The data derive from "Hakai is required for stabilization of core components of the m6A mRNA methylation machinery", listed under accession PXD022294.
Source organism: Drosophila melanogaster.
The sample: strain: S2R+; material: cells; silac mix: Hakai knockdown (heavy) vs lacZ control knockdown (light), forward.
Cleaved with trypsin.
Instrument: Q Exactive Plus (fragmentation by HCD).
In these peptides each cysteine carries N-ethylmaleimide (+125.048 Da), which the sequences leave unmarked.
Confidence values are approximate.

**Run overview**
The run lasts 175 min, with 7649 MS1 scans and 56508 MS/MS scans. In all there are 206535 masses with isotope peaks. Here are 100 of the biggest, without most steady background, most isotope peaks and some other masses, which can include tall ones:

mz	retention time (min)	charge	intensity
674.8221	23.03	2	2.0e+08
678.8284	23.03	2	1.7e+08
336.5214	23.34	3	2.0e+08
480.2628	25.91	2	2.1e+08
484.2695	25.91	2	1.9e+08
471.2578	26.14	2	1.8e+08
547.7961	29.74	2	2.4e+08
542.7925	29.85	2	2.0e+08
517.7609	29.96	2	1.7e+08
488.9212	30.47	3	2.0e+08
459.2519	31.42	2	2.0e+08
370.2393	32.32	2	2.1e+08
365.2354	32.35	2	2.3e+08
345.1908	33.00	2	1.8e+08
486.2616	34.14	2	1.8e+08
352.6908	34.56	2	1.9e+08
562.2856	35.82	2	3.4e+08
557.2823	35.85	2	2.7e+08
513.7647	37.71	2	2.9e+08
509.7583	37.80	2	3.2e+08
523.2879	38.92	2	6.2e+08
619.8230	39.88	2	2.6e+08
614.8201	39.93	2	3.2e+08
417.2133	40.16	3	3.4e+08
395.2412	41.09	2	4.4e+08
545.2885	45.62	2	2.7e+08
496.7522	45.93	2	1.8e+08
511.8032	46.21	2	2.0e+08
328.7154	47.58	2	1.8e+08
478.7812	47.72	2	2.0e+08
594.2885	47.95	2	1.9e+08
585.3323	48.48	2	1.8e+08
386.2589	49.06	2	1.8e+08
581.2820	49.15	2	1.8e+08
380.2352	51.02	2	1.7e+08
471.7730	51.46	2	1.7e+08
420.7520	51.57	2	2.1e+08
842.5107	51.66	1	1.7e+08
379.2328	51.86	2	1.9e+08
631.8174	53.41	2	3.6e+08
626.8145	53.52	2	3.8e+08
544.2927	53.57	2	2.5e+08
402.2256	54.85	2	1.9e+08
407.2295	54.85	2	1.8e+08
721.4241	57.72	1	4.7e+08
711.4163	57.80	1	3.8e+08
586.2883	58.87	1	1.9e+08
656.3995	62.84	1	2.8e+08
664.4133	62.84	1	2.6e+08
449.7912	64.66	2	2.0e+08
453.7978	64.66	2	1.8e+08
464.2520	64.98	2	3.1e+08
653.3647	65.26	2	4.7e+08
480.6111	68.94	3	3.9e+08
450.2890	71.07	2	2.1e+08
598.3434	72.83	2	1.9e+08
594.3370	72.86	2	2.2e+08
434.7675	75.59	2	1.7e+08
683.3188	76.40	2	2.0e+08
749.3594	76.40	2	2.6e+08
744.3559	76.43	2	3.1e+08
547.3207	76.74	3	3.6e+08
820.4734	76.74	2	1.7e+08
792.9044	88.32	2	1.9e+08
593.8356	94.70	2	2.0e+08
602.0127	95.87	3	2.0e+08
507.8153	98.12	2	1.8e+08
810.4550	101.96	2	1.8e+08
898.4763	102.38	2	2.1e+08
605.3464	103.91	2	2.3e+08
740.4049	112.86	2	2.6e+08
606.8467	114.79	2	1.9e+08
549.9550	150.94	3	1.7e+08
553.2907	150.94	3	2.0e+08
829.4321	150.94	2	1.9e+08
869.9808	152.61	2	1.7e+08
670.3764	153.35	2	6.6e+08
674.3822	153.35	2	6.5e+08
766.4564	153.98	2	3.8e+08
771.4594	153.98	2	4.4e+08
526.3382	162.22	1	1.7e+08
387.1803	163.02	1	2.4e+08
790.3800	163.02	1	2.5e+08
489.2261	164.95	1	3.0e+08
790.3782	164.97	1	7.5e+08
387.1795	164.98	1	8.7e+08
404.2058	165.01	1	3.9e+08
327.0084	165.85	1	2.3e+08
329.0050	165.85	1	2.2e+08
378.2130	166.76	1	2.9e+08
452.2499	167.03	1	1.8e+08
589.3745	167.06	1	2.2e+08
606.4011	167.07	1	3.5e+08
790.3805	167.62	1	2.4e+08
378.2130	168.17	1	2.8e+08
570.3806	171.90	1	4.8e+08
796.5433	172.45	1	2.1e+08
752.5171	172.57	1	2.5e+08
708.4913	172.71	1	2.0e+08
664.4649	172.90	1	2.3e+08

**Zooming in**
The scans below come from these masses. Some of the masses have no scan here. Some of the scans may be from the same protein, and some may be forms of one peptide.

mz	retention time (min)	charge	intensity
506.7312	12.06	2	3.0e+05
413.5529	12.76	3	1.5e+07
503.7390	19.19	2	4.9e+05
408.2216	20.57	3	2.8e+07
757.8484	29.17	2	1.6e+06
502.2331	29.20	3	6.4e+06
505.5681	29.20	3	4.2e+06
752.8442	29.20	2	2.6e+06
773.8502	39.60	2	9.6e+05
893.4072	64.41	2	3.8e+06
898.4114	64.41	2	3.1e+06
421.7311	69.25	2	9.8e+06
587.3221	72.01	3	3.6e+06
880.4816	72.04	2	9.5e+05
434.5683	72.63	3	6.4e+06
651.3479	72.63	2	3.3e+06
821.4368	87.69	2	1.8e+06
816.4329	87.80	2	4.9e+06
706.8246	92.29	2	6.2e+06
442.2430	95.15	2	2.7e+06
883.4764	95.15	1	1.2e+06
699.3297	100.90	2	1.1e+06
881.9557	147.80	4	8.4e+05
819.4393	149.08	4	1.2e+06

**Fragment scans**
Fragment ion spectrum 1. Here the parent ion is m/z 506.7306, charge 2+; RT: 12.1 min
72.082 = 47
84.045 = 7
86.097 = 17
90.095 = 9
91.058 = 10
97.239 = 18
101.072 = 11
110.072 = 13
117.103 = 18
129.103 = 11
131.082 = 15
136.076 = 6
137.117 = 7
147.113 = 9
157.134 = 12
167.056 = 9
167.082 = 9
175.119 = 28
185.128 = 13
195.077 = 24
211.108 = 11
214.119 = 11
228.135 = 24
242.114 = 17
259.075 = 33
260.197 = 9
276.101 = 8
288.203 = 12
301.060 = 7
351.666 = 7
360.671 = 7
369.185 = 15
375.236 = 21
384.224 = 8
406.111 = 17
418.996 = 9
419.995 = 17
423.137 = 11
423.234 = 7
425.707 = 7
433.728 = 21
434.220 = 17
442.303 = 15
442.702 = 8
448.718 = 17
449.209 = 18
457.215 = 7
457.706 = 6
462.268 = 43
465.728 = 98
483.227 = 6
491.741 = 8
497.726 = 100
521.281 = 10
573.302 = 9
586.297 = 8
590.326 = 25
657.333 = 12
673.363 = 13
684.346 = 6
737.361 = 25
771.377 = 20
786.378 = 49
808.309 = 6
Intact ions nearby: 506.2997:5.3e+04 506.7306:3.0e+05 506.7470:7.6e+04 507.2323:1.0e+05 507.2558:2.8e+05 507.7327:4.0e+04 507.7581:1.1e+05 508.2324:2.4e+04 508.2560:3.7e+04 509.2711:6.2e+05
Annotation: y(1) 175.119; y(2) 288.203; y(3) 375.236; y(4) 462.268; y(5) 590.326; y(6) 737.361; y(6)^2 369.185; y(7)^2 442.702; b(2) 276.101; b(3) 423.137; y(5)-17 573.302; y(6)-64 673.363; y(6)-17^2 360.671; b(2)-17 259.075; b(3)-17 406.111; a(1) 101.072; precursor-18^2 497.726; imm. Q-17 84.045; imm. L/I 86.097
Match: QM(ox)M(ox)QSSLR
Confidence in the match: almost certain
Source protein: asparaginase (CG-6428, Q9W4N6)

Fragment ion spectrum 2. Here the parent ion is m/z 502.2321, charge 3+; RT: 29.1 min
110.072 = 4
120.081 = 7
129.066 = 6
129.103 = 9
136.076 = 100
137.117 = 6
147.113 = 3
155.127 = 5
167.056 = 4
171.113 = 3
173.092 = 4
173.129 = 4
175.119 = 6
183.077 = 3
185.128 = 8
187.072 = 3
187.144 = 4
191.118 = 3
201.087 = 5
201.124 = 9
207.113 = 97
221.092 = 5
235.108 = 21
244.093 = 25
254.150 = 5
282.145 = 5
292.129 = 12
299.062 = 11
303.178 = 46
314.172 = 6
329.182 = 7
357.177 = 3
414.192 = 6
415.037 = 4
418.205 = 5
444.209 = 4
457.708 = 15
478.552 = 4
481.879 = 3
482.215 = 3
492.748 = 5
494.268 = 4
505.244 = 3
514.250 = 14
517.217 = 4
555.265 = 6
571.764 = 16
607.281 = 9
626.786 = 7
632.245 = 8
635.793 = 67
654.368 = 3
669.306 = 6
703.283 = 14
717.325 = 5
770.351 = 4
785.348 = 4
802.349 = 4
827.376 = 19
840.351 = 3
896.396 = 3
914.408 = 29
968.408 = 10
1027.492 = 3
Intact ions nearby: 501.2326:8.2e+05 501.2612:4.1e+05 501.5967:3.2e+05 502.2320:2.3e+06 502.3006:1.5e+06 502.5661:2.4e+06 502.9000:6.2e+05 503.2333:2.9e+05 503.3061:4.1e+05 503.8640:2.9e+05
Annotation: y(1) 175.119; y(2) 303.178; y(3) 418.205; y(4) 555.265; y(5) 669.306; y(6) 770.351; y(7) 827.376; y(7)^2 414.192; y(8) 914.408; y(8)^2 457.708; y(9) 1027.492; y(9)^2 514.250; y(10)^2 571.764; y(11)^2 607.281; y(12)^2 635.793; y(13)^2 717.325; y(13)^3 478.552; b(2) 235.108; b(3) 292.129; y(8)-18 896.396; y(9)-18^2 505.244; y(12)-18^2 626.786; a(2) 207.113; internal GA 129.066; internal LS-28 173.129; internal AD 187.072; internal LS 201.124; internal YG 221.092; internal DQ 244.093; internal GADL 357.177; imm. H 110.072; imm. Y 136.076
Match: AYGADLSGTNHDQR
Confidence in the match: almost certain
Source protein: asparaginase (CG-6428, Q9W4N6)
Probably mixed in: EAVADCNR, 2+, precursor 501.72. Ions: b(2) 201.087; y(3) 517.217; y(4) 632.245; y(5) 703.283; y(6) 802.349

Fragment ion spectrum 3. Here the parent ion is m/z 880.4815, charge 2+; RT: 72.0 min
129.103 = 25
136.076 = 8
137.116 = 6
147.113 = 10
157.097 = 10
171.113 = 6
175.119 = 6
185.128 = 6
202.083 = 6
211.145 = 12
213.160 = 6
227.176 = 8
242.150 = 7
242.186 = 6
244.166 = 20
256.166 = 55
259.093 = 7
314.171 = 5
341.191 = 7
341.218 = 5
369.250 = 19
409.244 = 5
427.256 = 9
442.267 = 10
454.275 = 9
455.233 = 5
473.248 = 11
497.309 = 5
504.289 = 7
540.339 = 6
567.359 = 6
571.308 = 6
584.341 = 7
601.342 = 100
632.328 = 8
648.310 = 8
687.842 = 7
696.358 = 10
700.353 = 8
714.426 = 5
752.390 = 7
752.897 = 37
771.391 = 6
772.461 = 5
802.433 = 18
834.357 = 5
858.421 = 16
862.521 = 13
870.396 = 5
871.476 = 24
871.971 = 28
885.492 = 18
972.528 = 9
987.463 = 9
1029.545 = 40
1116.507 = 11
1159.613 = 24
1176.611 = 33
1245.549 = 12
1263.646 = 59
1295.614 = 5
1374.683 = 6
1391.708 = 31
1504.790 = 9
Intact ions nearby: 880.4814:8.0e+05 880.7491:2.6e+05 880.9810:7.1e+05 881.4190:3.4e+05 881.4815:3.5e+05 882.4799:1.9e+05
Annotation: y(1) 147.113; y(4) 504.289; y(5) 601.342; y(6) 714.426; y(8) 885.492; y(9) 972.528; y(10) 1029.545; y(11) 1176.611; y(12) 1263.646; y(12)^2 632.328; y(13) 1391.708; y(13)^2 696.358; y(14) 1504.790; y(14)^2 752.897; y(15)^2 802.433; b(2) 157.097; b(3) 256.166; b(4) 369.250; b(5) 497.309; b(6) 584.341; b(12) 1159.613; y(13)-17 1374.683; y(13)-17^2 687.842; a(2) 129.103; precursor-18^2 871.476; precursor-17^2 871.971; internal SN 202.083; internal IP 211.145; internal VL 213.160; internal LQ 242.150; internal VLQ 341.218
Match: GVVLQSFGSGNIPSNRK
Confidence in the match: almost certain
Source protein: asparaginase (CG-6428, Q9W4N6)

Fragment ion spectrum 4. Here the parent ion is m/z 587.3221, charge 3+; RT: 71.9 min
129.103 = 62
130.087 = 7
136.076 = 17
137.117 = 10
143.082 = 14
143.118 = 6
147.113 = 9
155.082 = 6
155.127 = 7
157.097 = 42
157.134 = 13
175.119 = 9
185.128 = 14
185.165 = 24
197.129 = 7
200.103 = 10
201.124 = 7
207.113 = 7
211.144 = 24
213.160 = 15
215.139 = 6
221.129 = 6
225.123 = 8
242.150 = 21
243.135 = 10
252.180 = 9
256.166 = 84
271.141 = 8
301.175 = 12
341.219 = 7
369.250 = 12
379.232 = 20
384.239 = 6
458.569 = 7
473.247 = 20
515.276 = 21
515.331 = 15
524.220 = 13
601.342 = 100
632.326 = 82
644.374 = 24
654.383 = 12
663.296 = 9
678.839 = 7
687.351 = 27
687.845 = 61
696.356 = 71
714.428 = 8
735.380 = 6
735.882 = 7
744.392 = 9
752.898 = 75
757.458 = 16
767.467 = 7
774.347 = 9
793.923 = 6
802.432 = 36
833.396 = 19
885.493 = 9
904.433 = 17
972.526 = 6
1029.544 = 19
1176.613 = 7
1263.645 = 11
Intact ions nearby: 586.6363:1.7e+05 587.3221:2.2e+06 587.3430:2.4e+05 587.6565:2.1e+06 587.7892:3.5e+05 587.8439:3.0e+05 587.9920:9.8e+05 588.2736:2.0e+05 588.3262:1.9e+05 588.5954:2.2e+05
Same neutral mass as scan 3, in a different charge state and at about the same time. Shared peaks include scan 3's y(9), y(10), y(11), y(12), y(12)^2, y(13)^2, y(14)^2 and y(15)^2.
Annotation: y(1) 147.113; y(5) 601.342; y(5)^2 301.175; y(6) 714.428; y(8) 885.493; y(9) 972.526; y(10) 1029.544; y(10)^2 515.276; y(11) 1176.613; y(12) 1263.645; y(12)^2 632.326; y(13)^2 696.356; y(14)^2 752.898; y(15)^2 802.432; b(2) 157.097; b(3) 256.166; b(4) 369.250; y(1)-17 130.087; y(13)-18^2 687.351; y(13)-17^2 687.845; y(14)-17^2 744.392; y(15)-17^2 793.923; a(2) 129.103; internal VL-28 185.165; internal IP 211.144; internal VL 213.160; internal LQ 242.150; internal VLQ 341.219
Match: GVVLQSFGSGNIPSNRK
Confidence in the match: almost certain
Source protein: asparaginase (CG-6428, Q9W4N6)

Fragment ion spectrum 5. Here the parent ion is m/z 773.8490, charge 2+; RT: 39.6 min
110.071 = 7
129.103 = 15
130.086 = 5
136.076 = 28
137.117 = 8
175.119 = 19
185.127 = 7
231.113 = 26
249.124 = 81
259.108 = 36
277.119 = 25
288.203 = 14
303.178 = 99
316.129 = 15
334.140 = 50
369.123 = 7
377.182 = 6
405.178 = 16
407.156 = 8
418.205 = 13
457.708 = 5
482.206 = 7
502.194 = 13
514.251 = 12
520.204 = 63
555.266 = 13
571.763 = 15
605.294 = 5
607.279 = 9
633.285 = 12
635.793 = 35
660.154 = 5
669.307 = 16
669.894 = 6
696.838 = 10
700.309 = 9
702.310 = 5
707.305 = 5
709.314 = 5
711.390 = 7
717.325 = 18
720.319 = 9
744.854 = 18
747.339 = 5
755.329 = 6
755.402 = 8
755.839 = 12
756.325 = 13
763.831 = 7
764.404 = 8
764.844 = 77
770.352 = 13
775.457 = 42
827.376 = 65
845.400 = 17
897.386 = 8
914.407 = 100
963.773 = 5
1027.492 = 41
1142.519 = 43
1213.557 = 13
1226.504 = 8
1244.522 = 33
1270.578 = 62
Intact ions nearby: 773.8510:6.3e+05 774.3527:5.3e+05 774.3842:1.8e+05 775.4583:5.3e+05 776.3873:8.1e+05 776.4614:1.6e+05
Relative to scan 2, this peptide measures about 42.01 Da heavier. The peaks in common include scan 2's y(8), y(8)^2, y(9), y(9)^2, y(10)^2, y(11)^2, y(12)^2 and y(13)^2. Shifted by that mass: that scan's b(2) to 277.119, b(3) to 334.140.
Annotation: y(1) 175.119; y(2) 303.178; y(3) 418.205; y(4) 555.266; y(5) 669.307; y(6) 770.352; y(7) 827.376; y(8) 914.407; y(8)^2 457.708; y(9) 1027.492; y(9)^2 514.251; y(10) 1142.519; y(10)^2 571.763; y(11) 1213.557; y(11)^2 607.279; y(12) 1270.578; y(12)^2 635.793; y(13)^2 717.325; b(2) 277.119; b(3) 334.140; b(4) 405.178; b(5) 520.204; b(6) 633.285; b(7) 720.319; b(12) 1244.522; y(8)-17 897.386; b(2)-18 259.108; b(3)-18 316.129; b(5)-18 502.194; b(7)-18 702.310; b(12)-18 1226.504; a(2) 249.124; a(4) 377.182; a(6) 605.294; precursor-18^2 764.844; internal YGAD 407.156; imm. H 110.071; imm. Y 136.076
Match: (ac)-AYGADLSGTNHDQR
Confidence in the match: more likely than not
Source protein: asparaginase (CG-6428, Q9W4N6), if the peptide is right

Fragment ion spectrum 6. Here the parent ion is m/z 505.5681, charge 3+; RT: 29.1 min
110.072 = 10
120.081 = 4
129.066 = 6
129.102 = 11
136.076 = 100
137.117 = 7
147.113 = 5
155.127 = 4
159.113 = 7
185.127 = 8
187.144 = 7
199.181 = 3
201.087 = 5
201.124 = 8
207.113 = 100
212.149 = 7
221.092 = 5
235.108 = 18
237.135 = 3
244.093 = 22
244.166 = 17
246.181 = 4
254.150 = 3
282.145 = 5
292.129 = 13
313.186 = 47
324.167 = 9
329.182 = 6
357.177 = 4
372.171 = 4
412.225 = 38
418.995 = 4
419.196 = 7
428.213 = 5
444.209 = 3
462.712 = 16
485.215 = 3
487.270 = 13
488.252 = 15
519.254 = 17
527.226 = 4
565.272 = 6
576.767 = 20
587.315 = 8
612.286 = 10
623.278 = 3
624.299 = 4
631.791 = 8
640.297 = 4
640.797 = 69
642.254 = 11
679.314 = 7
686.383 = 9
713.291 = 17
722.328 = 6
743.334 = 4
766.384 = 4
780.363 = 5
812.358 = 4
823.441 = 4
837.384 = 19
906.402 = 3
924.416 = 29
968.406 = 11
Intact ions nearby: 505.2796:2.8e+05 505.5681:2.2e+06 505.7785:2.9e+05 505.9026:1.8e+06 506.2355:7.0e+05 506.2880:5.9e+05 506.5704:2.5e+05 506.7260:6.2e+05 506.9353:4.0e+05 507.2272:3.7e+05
Against scan 2, the neutral mass is about 10.01 Da heavier. The peaks in common include that scan's b(2) and b(3). Moved by the same mass: scan 2's y(1) to 185.127, y(2) to 313.186, y(3) to 428.213, y(4) to 565.272, y(5) to 679.314.
Annotation: y(1) 185.127; y(2) 313.186; y(3) 428.213; y(4) 565.272; y(5) 679.314; y(6) 780.363; y(7) 837.384; y(7)^2 419.196; y(8) 924.416; y(8)^2 462.712; y(9)^2 519.254; y(10)^2 576.767; y(11)^2 612.286; y(12)^2 640.797; y(13)^2 722.328; b(2) 235.108; b(3) 292.129; y(8)-18 906.402; y(12)-18^2 631.791; a(2) 207.113; internal GA 129.066; internal LS 201.124; internal YG 221.092; internal DQ 244.093; internal GADL 357.177; imm. H 110.072; imm. Y 136.076
Match: AYGADLSGTNHDQR(+10)
Confidence in the match: almost certain
Source protein: asparaginase (CG-6428, Q9W4N6)

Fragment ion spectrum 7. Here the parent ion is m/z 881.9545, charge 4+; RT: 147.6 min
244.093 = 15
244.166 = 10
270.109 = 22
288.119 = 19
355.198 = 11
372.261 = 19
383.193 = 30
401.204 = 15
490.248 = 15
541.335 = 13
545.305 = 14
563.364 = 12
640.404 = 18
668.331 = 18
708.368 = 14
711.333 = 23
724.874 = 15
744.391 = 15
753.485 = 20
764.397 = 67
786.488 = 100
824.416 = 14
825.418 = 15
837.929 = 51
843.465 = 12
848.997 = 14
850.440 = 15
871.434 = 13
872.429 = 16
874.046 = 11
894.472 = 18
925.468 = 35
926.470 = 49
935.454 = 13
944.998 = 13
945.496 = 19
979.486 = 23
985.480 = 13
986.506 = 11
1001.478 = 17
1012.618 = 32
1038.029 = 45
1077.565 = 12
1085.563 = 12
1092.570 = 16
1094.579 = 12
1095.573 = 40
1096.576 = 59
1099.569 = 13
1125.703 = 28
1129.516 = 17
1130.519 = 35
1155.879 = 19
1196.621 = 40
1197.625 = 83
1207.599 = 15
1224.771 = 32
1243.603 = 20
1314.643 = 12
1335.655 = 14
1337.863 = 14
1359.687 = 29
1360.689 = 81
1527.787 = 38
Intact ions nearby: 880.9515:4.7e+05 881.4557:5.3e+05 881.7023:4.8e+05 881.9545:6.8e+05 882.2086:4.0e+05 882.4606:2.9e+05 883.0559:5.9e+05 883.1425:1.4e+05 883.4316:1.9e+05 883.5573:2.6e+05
Annotation: y(3) 372.261; y(7) 744.391; y(8) 843.465; y(11) 1099.569; y(13) 1359.687; y(15) 1527.787; y(15)^2 764.397; y(16)^2 837.929; y(17)^2 894.472; y(18)^2 944.998; y(20)^2 1038.029; y(21)^2 1094.579; b(8) 850.440; b(9) 979.486; b(9)^2 490.248; b(10) 1092.570; b(11) 1207.599; b(12) 1335.655; b(12)^2 668.331; b(13)^2 724.874; y(21)-18^2 1085.563; internal GDP 270.109; internal GET 288.119; internal LGET 401.204; internal PQELDQ 711.333; y(18)^2 iso1 945.496; y(13) iso1 1360.689
Match: SLHLSSPQELDQLGETLFPAM(ox)INAAVAEGDPKK selected as M+2
Confidence in the match: highly likely
Source protein: asparaginase (CG-6428, Q9W4N6)

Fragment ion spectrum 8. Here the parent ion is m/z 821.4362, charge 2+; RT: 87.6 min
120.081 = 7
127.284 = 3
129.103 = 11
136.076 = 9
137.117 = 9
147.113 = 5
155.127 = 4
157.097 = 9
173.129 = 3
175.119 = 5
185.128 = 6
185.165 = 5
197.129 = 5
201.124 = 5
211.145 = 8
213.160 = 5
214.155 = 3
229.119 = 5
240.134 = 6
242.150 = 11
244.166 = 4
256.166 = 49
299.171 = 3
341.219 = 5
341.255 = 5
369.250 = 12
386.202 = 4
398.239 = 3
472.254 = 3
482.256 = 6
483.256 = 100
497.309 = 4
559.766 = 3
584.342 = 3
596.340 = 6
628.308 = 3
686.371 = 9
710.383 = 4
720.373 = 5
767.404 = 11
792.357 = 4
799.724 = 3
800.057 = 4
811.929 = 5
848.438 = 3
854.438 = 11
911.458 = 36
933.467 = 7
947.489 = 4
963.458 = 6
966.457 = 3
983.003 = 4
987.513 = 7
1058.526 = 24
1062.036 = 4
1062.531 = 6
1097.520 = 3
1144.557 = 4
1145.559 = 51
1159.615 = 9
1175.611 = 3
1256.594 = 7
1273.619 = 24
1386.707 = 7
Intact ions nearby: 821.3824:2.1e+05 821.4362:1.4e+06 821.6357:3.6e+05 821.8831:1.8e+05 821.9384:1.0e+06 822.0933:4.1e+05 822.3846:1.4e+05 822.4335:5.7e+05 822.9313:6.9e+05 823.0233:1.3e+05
Compared with scan 4, the neutral mass is about 118.09 Da lighter. Recurring here: scan 4's b(2), b(3) and b(4). Shifted by that mass: scan 4's y(5) to 483.256 (y(4) here), y(6) to 596.340 (y(5) here), y(8) to 767.404 (y(7) here), y(9) to 854.438 (y(8) here), y(10) to 911.458 (y(9) here).
Annotation: y(1) 185.128; y(2) 299.171; y(3) 386.202; y(4) 483.256; y(5) 596.340; y(6) 710.383; y(7) 767.404; y(8) 854.438; y(9) 911.458; y(10) 1058.526; y(11) 1145.559; y(12) 1273.619; y(13) 1386.707; b(2) 157.097; b(3) 256.166; b(4) 369.250; b(5) 497.309; b(6) 584.342; b(12) 1159.615; y(12)-17 1256.594; y(12)-18^2 628.308; a(2) 129.103; a(4) 341.255; internal VL-28 185.165; internal IP 211.145; internal VL 213.160; internal LQ-28 214.155; internal LQ 242.150; internal VLQ 341.219; imm. F 120.081
Match: GVVLQSFGSGNIPSNR(+10)
Confidence in the match: almost certain
Source protein: asparaginase (CG-6428, Q9W4N6)

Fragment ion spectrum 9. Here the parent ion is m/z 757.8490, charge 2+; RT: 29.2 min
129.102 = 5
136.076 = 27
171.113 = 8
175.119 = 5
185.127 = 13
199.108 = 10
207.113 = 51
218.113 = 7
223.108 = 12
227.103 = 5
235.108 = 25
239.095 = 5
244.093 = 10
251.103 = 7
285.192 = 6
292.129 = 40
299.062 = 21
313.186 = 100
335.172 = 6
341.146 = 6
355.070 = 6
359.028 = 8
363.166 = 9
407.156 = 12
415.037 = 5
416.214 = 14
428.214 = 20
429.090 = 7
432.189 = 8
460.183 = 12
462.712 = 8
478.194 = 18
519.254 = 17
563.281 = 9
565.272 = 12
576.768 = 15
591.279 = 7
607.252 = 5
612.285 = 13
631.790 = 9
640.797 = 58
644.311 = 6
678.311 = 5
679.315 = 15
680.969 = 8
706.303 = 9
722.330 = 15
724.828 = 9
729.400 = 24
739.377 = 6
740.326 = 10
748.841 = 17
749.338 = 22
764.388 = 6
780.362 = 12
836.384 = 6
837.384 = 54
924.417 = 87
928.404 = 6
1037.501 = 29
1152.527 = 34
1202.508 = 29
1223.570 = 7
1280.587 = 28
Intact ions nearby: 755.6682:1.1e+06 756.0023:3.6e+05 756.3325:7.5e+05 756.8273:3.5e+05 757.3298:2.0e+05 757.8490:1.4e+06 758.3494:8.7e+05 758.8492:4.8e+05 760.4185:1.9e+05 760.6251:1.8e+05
The same neutral mass as scan 6, in a different charge state and at about the same time. The peaks in common include scan 6's y(7), y(8), y(8)^2, y(9)^2, y(10)^2, y(11)^2, y(12)^2 and y(13)^2.
Annotation: y(1) 185.127; y(2) 313.186; y(3) 428.214; y(4) 565.272; y(5) 679.315; y(6) 780.362; y(7) 837.384; y(8) 924.417; y(8)^2 462.712; y(9) 1037.501; y(9)^2 519.254; y(10) 1152.527; y(10)^2 576.768; y(11) 1223.570; y(11)^2 612.285; y(12) 1280.587; y(12)^2 640.797; y(13)^2 722.330; b(2) 235.108; b(3) 292.129; b(4) 363.166; b(5) 478.194; b(6) 591.279; b(7) 678.311; b(9) 836.384; b(12) 1202.508; y(12)-18^2 631.790; b(5)-18 460.183; a(2) 207.113; a(4) 335.172; a(6) 563.281; precursor-18^2 748.841; precursor-17^2 749.338; internal DQ 244.093; internal YGAD 407.156; imm. Y 136.076
Match: AYGADLSGTNHDQR(+10)
Confidence in the match: almost certain
Source protein: asparaginase (CG-6428, Q9W4N6)

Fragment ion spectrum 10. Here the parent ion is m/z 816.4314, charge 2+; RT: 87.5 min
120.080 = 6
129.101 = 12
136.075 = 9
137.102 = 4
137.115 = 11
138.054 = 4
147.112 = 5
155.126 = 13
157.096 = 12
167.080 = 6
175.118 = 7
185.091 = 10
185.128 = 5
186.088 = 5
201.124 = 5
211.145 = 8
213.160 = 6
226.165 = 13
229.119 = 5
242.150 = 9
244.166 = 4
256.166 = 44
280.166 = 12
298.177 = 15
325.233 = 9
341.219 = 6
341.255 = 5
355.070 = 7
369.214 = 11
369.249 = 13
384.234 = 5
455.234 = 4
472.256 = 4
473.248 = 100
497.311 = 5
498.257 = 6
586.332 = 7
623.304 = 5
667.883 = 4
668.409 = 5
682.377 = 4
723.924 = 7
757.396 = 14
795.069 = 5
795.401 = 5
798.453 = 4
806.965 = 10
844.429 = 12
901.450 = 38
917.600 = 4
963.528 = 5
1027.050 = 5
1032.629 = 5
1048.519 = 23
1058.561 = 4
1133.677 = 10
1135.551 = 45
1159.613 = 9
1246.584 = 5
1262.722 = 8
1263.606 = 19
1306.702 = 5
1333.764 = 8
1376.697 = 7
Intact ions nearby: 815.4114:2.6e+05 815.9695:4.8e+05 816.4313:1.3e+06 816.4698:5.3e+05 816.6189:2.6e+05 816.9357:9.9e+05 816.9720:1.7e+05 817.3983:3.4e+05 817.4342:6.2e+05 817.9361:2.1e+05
Compared with scan 8, the neutral mass is about 10.01 Da lighter. Recurring here: scan 8's b(2), b(3), b(4), b(5) and b(12). Moved by the same mass: that scan's y(1) to 175.118, y(4) to 473.248, y(5) to 586.332, y(7) to 757.396, y(8) to 844.429.
Annotation: y(1) 175.118; y(4) 473.248; y(5) 586.332; y(7) 757.396; y(8) 844.429; y(9) 901.450; y(10) 1048.519; y(11) 1135.551; y(12) 1263.606; y(13) 1376.697; b(2) 157.096; b(3) 256.166; b(4) 369.249; b(5) 497.311; b(12) 1159.613; y(4)-18 455.234; y(12)-17 1246.584; y(12)-18^2 623.304; a(2) 129.101; a(4) 341.255; internal PS-18 167.080; internal PS 185.091; internal IP 211.145; internal VL 213.160; internal LQ 242.150; internal IPS-18 280.166; internal IPS 298.177; internal VLQ 341.219; imm. F 120.080
Match: GVVLQSFGSGNIPSNR
Confidence in the match: almost certain
Source protein: asparaginase (CG-6428, Q9W4N6)

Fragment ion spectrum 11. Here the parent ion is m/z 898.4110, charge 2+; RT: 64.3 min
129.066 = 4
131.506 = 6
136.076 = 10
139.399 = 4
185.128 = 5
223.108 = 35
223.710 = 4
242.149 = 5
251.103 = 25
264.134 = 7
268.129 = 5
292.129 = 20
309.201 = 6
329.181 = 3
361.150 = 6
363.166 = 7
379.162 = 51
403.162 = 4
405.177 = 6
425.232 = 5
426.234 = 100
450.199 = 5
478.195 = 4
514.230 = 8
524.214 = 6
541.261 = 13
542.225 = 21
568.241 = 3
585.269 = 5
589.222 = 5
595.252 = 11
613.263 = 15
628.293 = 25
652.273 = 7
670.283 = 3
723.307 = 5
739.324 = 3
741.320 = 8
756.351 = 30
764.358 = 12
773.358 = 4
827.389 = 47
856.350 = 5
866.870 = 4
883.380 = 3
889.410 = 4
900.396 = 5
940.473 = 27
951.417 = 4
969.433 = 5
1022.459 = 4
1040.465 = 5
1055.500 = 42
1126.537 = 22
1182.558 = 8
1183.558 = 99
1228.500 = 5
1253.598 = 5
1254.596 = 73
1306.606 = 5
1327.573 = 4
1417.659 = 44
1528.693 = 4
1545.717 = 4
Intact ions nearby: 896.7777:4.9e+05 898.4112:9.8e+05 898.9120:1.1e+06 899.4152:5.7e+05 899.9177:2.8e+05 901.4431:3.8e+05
Annotation: y(1) 185.128; y(2) 242.149; y(3) 329.181; y(4) 426.234; y(5) 541.261; y(6) 628.293; y(7) 756.351; y(8) 827.389; y(9) 940.473; y(10) 1055.500; y(11) 1126.537; y(12) 1183.558; y(13) 1254.596; y(14) 1417.659; y(15) 1545.717; y(15)^2 773.358; b(2) 251.103; b(3) 379.162; b(4) 542.225; b(5) 613.263; b(6) 670.283; b(7) 741.320; b(8) 856.350; b(9) 969.433; b(10) 1040.465; y(7)-17 739.324; y(15)-17 1528.693; y(15)-18^2 764.358; b(3)-18 361.150; b(4)-18 524.214; b(5)-18 595.252; b(6)-18 652.273; b(7)-18 723.307; b(9)-18 951.417; b(10)-18 1022.459; a(2) 223.108; a(4) 514.230; a(5) 585.269; precursor-18^2 889.410; internal AG 129.066; internal YQ-28 264.134; internal YQ 292.129; internal QYA 363.166; imm. Y 136.076
Match: SYQYAGADLAQSDPSGR(+10)
Confidence in the match: almost certain
Source protein: asparaginase (CG-6428, Q9W4N6)

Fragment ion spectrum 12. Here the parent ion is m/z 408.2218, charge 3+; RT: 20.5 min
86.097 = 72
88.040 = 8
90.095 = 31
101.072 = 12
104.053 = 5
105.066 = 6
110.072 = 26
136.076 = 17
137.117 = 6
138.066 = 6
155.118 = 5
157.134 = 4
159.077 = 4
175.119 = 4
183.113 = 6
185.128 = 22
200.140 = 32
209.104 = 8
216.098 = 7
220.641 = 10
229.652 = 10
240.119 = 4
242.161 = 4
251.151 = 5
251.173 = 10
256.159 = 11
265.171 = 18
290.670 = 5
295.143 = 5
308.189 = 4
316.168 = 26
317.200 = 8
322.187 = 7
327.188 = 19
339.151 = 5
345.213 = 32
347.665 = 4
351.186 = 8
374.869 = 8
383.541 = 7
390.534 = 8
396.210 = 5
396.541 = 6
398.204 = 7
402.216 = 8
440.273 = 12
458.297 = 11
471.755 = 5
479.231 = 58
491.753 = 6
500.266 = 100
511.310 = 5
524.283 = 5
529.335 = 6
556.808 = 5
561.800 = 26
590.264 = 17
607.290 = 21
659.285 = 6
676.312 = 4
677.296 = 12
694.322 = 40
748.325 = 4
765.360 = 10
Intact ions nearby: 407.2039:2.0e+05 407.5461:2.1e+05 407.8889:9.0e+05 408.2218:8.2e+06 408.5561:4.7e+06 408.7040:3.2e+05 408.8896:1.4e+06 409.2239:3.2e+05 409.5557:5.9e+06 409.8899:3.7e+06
Annotation: y(4) 458.297; y(4)^2 229.652; y(5) 529.335; y(5)^2 265.171; b(5) 607.290; b(6) 694.322; b(7) 765.360; b(5)-17 590.264; b(6)-18 676.312; b(6)-17 677.296; a(1) 101.072; precursor-18^3 402.216; internal TVMF 479.231; imm. L/I 86.097; imm. M 104.053
Match: QTVMFSATLPK
Confidence in the match: about even
Source protein: ATP-dependent RNA helicase DDX54 (CG6994, Q8SY39), if the peptide is right

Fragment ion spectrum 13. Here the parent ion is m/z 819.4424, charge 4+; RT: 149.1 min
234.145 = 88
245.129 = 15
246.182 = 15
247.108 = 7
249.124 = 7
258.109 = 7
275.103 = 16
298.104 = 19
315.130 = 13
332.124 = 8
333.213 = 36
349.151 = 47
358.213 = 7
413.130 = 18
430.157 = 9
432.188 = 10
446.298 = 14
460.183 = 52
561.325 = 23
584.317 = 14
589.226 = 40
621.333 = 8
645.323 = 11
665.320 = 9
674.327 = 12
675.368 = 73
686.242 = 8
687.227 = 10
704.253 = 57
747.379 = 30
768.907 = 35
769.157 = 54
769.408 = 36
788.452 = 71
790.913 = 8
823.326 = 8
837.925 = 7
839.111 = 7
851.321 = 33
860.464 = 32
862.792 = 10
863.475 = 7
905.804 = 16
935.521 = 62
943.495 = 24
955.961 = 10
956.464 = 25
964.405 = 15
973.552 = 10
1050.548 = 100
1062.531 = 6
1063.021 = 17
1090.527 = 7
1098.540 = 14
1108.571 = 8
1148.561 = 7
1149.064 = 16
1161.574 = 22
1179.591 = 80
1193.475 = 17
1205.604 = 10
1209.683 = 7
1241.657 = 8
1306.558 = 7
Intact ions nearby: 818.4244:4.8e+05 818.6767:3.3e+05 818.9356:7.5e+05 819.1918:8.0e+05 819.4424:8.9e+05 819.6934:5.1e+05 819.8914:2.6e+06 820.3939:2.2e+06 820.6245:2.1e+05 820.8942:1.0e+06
Annotation: no ion series assigned
Match: no confident match

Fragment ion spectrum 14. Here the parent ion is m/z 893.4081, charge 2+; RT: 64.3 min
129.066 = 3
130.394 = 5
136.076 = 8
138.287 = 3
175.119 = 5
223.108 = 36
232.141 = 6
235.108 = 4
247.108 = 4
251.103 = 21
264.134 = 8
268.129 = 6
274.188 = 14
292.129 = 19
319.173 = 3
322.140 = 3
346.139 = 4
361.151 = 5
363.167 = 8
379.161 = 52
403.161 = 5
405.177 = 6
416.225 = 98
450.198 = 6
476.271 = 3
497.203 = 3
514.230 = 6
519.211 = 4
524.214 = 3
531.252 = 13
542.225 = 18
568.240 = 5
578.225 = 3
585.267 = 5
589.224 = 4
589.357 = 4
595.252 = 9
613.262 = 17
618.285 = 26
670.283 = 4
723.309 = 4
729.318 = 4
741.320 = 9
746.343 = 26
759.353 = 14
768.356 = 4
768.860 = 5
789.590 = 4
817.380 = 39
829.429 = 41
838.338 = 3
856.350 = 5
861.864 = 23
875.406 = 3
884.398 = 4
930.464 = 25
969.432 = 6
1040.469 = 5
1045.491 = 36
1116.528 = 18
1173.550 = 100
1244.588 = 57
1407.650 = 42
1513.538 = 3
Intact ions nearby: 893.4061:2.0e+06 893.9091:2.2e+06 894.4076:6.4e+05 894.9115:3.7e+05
Compared with scan 11, this peptide measures about 10.01 Da lighter. Recurring here: that scan's b(3), b(4), b(5), b(6), b(7), b(8), b(9) and b(10). Moved by the same mass: scan 11's y(1) to 175.119, y(2) to 232.141, y(3) to 319.173, y(4) to 416.225, y(5) to 531.252.
Annotation: y(1) 175.119; y(2) 232.141; y(3) 319.173; y(4) 416.225; y(5) 531.252; y(6) 618.285; y(7) 746.343; y(8) 817.380; y(9) 930.464; y(10) 1045.491; y(11) 1116.528; y(12) 1173.550; y(13) 1244.588; y(14) 1407.650; y(15)^2 768.356; b(2) 251.103; b(3) 379.161; b(4) 542.225; b(5) 613.262; b(6) 670.283; b(7) 741.320; b(8) 856.350; b(9) 969.432; b(10) 1040.469; y(5)-17 514.230; y(7)-17 729.318; y(15)-18^2 759.353; b(3)-18 361.151; b(4)-18 524.214; b(5)-18 595.252; b(7)-18 723.309; b(8)-18 838.338; a(2) 223.108; a(5) 585.267; precursor-18^2 884.398; internal AG 129.066; internal YA 235.108; internal YQ-28 264.134; internal YQ 292.129; internal QYA 363.167; imm. Y 136.076; y(15)^2 iso1 768.860
Match: SYQYAGADLAQSDPSGR
Confidence in the match: almost certain
Source protein: asparaginase (CG-6428, Q9W4N6)

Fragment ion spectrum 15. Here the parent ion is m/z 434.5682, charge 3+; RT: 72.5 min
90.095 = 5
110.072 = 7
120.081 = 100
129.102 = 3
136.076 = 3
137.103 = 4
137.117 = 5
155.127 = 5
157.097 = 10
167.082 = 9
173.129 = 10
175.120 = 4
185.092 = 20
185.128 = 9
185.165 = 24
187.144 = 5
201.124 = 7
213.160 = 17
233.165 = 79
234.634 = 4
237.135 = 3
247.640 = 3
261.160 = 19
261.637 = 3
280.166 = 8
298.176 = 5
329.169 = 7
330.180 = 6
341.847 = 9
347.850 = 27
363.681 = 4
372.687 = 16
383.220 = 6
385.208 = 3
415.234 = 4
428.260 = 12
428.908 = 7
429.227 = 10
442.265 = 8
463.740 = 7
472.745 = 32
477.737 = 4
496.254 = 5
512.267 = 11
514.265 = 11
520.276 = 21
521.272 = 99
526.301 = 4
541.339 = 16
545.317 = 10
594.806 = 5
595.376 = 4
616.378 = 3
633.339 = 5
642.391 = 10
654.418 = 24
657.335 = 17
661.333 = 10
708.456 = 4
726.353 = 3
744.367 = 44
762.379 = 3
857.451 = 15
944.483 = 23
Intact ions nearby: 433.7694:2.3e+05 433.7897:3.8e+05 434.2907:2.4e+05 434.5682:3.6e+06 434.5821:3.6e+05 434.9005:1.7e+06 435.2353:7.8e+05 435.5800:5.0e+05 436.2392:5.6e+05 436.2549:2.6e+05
Annotation: y(1) 185.128; y(4) 520.276; y(5) 657.335; y(5)^2 329.169; y(6) 744.367; y(6)^2 372.687; y(7) 857.451; y(7)^2 429.227; y(8) 944.483; y(8)^2 472.745; y(9)^2 521.272; y(9)^3 347.850; y(10)^2 594.806; b(2) 261.160; y(3)-18 415.234; y(6)-18 726.353; y(6)-18^2 363.681; y(8)-18^2 463.740; y(9)-18^2 512.267; a(2) 233.165; internal PS-28 157.097; internal PS-18 167.082; internal SI-28 173.129; internal PS 185.092; internal SI 201.124; internal PSI-18 280.166; internal PSI 298.176; internal PSIS 385.208; imm. H 110.072; imm. F 120.081
Match: IFPSISHSTFR(+10)
Confidence in the match: almost certain
Source protein: asparaginase (CG-6428, Q9W4N6)

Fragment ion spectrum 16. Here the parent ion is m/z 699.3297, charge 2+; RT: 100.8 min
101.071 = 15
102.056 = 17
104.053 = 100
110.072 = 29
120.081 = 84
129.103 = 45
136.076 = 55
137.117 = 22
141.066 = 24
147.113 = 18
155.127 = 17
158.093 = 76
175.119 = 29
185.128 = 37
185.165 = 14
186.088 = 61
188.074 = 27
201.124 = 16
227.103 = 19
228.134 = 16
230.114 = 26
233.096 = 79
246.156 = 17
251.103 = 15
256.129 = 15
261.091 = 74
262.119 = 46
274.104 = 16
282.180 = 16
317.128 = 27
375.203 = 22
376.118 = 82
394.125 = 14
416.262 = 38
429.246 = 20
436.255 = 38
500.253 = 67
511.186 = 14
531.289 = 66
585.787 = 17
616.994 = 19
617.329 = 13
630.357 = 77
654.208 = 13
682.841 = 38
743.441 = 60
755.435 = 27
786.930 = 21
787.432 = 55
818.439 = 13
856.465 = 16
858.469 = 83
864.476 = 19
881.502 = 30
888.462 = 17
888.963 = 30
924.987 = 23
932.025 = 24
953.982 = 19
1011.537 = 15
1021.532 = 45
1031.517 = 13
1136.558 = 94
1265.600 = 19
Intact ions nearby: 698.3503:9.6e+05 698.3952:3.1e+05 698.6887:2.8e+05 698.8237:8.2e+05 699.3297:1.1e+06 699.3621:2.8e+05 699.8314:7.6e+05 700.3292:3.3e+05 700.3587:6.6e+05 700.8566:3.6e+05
Annotation: y(1) 175.119; y(2) 246.156; y(4) 416.262; y(5) 531.289; y(6) 630.357; y(7) 743.441; y(8) 858.469; y(9) 1021.532; y(10) 1136.558; y(11) 1265.600; b(2) 261.091; b(3) 376.118; b(5) 654.208; y(1)-17 158.093; a(2) 233.096; internal DYD 394.125; imm. E 102.056; imm. M 104.053; imm. Y 136.076
Match: MEDYDLVDAVAR selected as M+1
Confidence in the match: almost certain
Source protein: asparaginase (CG-6428, Q9W4N6)

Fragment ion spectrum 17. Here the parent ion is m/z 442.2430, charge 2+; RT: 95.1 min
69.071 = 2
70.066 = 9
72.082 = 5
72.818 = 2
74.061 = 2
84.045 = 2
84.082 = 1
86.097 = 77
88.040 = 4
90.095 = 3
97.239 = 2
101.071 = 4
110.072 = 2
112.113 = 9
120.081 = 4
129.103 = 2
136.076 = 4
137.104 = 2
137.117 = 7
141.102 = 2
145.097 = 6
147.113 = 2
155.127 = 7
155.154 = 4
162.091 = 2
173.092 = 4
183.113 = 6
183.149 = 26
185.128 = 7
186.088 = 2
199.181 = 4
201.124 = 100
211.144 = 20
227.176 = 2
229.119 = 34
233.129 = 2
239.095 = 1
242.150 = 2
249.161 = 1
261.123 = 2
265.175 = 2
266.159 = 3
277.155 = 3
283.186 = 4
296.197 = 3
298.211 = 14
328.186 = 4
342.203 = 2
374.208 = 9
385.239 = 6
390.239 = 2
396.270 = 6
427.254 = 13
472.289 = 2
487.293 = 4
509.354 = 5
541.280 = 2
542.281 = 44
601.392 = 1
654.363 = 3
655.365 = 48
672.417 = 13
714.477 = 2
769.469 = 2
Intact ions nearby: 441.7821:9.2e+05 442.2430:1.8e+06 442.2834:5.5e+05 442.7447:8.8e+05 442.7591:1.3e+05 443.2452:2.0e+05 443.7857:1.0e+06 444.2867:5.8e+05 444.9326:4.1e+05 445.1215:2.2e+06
Annotation: y(1) 185.128; y(2) 298.211; y(3) 427.254; y(4) 542.281; y(5) 655.365; y(5)^2 328.186; b(2) 229.119; b(3) 342.203; a(1) 88.040; a(2) 201.124; internal LI-28 199.181; internal LI 227.176; imm. E-18 84.045; imm. L/I 86.097
Match: DLIDELR(+10)
Confidence in the match: almost certain
Source protein: asparaginase (CG-6428, Q9W4N6)

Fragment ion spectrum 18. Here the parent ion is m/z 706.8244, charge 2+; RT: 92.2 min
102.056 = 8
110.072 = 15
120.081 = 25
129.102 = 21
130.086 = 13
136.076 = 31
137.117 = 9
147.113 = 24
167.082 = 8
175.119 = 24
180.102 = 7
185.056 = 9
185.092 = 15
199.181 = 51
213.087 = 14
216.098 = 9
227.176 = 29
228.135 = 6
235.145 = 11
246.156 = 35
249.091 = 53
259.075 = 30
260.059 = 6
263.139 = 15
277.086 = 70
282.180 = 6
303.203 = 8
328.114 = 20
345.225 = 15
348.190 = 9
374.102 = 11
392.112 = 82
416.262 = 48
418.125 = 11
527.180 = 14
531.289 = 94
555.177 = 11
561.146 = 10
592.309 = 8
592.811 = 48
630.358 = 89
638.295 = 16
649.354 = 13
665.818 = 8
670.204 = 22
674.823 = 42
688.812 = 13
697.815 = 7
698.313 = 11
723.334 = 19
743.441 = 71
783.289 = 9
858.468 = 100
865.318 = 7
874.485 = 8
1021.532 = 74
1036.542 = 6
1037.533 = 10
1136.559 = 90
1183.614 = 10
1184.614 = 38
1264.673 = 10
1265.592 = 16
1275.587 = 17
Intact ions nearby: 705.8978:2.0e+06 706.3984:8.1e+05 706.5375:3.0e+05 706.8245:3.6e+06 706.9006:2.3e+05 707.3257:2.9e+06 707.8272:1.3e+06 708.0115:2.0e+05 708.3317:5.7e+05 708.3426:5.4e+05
Annotation: y(1) 175.119; y(2) 246.156; y(3) 345.225; y(4) 416.262; y(5) 531.289; y(6) 630.358; y(7) 743.441; y(8) 858.468; y(9) 1021.532; y(10) 1136.559; y(11) 1265.592; b(2) 277.086; b(3) 392.112; b(4) 555.177; b(5) 670.204; b(6) 783.289; b(2)-64 213.087; b(2)-18 259.075; b(3)-64 328.114; b(3)-18 374.102; a(2) 249.091; a(4) 527.180; precursor-64^2 674.823; precursor-18^2 697.815; precursor-17^2 698.313; imm. E 102.056; imm. Y 136.076
Match: M(ox)EDYDLVDAVAR
Confidence in the match: almost certain
Source protein: asparaginase (CG-6428, Q9W4N6)

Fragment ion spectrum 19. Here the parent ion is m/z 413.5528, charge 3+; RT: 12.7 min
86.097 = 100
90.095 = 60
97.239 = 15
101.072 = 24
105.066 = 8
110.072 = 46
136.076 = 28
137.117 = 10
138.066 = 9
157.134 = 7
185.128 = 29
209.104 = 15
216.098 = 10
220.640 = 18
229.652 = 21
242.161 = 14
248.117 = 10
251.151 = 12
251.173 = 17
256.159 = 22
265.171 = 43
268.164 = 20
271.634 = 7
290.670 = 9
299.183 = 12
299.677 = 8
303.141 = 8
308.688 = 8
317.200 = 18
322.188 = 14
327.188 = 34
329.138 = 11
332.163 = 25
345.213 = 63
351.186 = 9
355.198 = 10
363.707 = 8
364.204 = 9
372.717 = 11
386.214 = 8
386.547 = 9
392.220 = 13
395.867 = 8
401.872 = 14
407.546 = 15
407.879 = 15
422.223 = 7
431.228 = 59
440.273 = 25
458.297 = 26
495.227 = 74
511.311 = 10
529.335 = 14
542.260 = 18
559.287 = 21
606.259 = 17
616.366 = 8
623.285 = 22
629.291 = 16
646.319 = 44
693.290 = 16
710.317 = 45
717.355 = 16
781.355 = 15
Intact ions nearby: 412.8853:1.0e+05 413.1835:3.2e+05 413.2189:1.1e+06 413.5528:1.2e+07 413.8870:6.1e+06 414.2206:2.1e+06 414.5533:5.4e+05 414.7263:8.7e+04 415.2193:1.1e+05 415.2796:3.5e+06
Annotation: y(4) 458.297; y(4)^2 229.652; y(5) 529.335; y(5)^2 265.171; y(6) 616.366; y(6)^2 308.688; b(5) 623.285; b(6) 710.317; b(7) 781.355; b(5)-64 559.287; b(5)-17 606.259; b(6)-64 646.319; b(6)-17 693.290; b(7)-64 717.355; a(1) 101.072; precursor-64^3 392.220; precursor-18^3 407.546; precursor-17^3 407.879; internal TVM(ox)F 495.227; imm. L/I 86.097
Match: QTVM(ox)FSATLPK
Confidence in the match: less likely
Source protein: ATP-dependent RNA helicase DDX54 (CG6994, Q8SY39), if the peptide is right

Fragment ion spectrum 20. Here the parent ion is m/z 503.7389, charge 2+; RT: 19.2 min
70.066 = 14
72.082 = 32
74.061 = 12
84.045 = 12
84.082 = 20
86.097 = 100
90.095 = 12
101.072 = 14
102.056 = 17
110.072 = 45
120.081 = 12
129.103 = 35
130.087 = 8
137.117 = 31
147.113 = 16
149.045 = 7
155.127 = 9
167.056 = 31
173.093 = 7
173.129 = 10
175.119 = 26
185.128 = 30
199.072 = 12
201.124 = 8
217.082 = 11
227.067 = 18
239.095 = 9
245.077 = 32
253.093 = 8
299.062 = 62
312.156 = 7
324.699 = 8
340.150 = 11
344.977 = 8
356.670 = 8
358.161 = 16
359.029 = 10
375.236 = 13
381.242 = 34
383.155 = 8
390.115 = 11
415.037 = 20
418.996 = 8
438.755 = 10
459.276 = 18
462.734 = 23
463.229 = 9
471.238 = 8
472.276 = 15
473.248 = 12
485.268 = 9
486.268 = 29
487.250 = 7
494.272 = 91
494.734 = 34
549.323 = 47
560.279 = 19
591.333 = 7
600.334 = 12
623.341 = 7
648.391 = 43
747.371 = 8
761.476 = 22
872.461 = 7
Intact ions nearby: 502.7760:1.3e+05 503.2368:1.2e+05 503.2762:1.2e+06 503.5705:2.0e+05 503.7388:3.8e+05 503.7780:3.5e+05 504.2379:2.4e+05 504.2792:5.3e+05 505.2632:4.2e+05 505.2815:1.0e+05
Annotation: y(1) 185.128; y(4) 472.276; y(5) 600.334; y(6) 747.371; b(3)-17 390.115; a(1) 101.072; precursor-18^2 494.734; imm. Q-17 84.045; imm. L/I 86.097
Match: QMM(ox)QSSLR(+10)
Confidence in the match: more likely than not
Source protein: asparaginase (CG-6428, Q9W4N6), if the peptide is right

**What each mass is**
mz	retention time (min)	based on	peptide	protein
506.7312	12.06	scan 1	QM(ox)M(ox)QSSLR	asparaginase (Q9W4N6)
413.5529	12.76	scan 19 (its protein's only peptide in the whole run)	QTVM(ox)FSATLPK (only a guess)	ATP-dependent RNA helicase DDX54 (Q8SY39), if the peptide is right (rests on one peptide)
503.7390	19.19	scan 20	QMM(ox)QSSLR(+10) (uncertain)	asparaginase (Q9W4N6), if the peptide is right
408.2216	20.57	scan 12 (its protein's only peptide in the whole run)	QTVMFSATLPK (only a guess)	ATP-dependent RNA helicase DDX54 (Q8SY39), if the peptide is right (rests on one peptide)
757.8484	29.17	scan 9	AYGADLSGTNHDQR(+10)	asparaginase (Q9W4N6)
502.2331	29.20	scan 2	AYGADLSGTNHDQR	asparaginase (Q9W4N6)
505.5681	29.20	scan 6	AYGADLSGTNHDQR(+10)	asparaginase (Q9W4N6)
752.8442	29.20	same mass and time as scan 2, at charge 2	AYGADLSGTNHDQR	asparaginase (Q9W4N6)
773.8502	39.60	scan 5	(ac)-AYGADLSGTNHDQR (uncertain)	asparaginase (Q9W4N6), if the peptide is right
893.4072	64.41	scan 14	SYQYAGADLAQSDPSGR	asparaginase (Q9W4N6)
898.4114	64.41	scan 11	SYQYAGADLAQSDPSGR(+10)	asparaginase (Q9W4N6)
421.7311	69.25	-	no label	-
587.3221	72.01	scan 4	GVVLQSFGSGNIPSNRK	asparaginase (Q9W4N6)
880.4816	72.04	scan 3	GVVLQSFGSGNIPSNRK	asparaginase (Q9W4N6)
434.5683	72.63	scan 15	IFPSISHSTFR(+10)	asparaginase (Q9W4N6)
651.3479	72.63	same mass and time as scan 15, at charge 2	IFPSISHSTFR(+10)	asparaginase (Q9W4N6)
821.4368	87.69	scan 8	GVVLQSFGSGNIPSNR(+10)	asparaginase (Q9W4N6)
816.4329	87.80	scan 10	GVVLQSFGSGNIPSNR	asparaginase (Q9W4N6)
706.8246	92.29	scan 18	M(ox)EDYDLVDAVAR	asparaginase (Q9W4N6)
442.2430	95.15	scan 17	DLIDELR(+10)	asparaginase (Q9W4N6)
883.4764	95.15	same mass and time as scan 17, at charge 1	DLIDELR(+10)	asparaginase (Q9W4N6)
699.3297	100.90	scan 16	MEDYDLVDAVAR selected as M+1	asparaginase (Q9W4N6)
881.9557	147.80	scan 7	SLHLSSPQELDQLGETLFPAM(ox)INAAVAEGDPKK selected as M+2	asparaginase (Q9W4N6)
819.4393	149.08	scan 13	no label	-

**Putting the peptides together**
- Scans 1, 2, 3, 4, 6, 7, 8, 9, 10, 11, 14, 15, 16, 17 and 18: 9 peptides of asparaginase (CG-6428, Q9W4N6). These scans cover residues 290-300, 309-332, 398-405, 416-460, 466-479 and 562-578 of its 631 residues. Scans 5 and 20 may belong here too.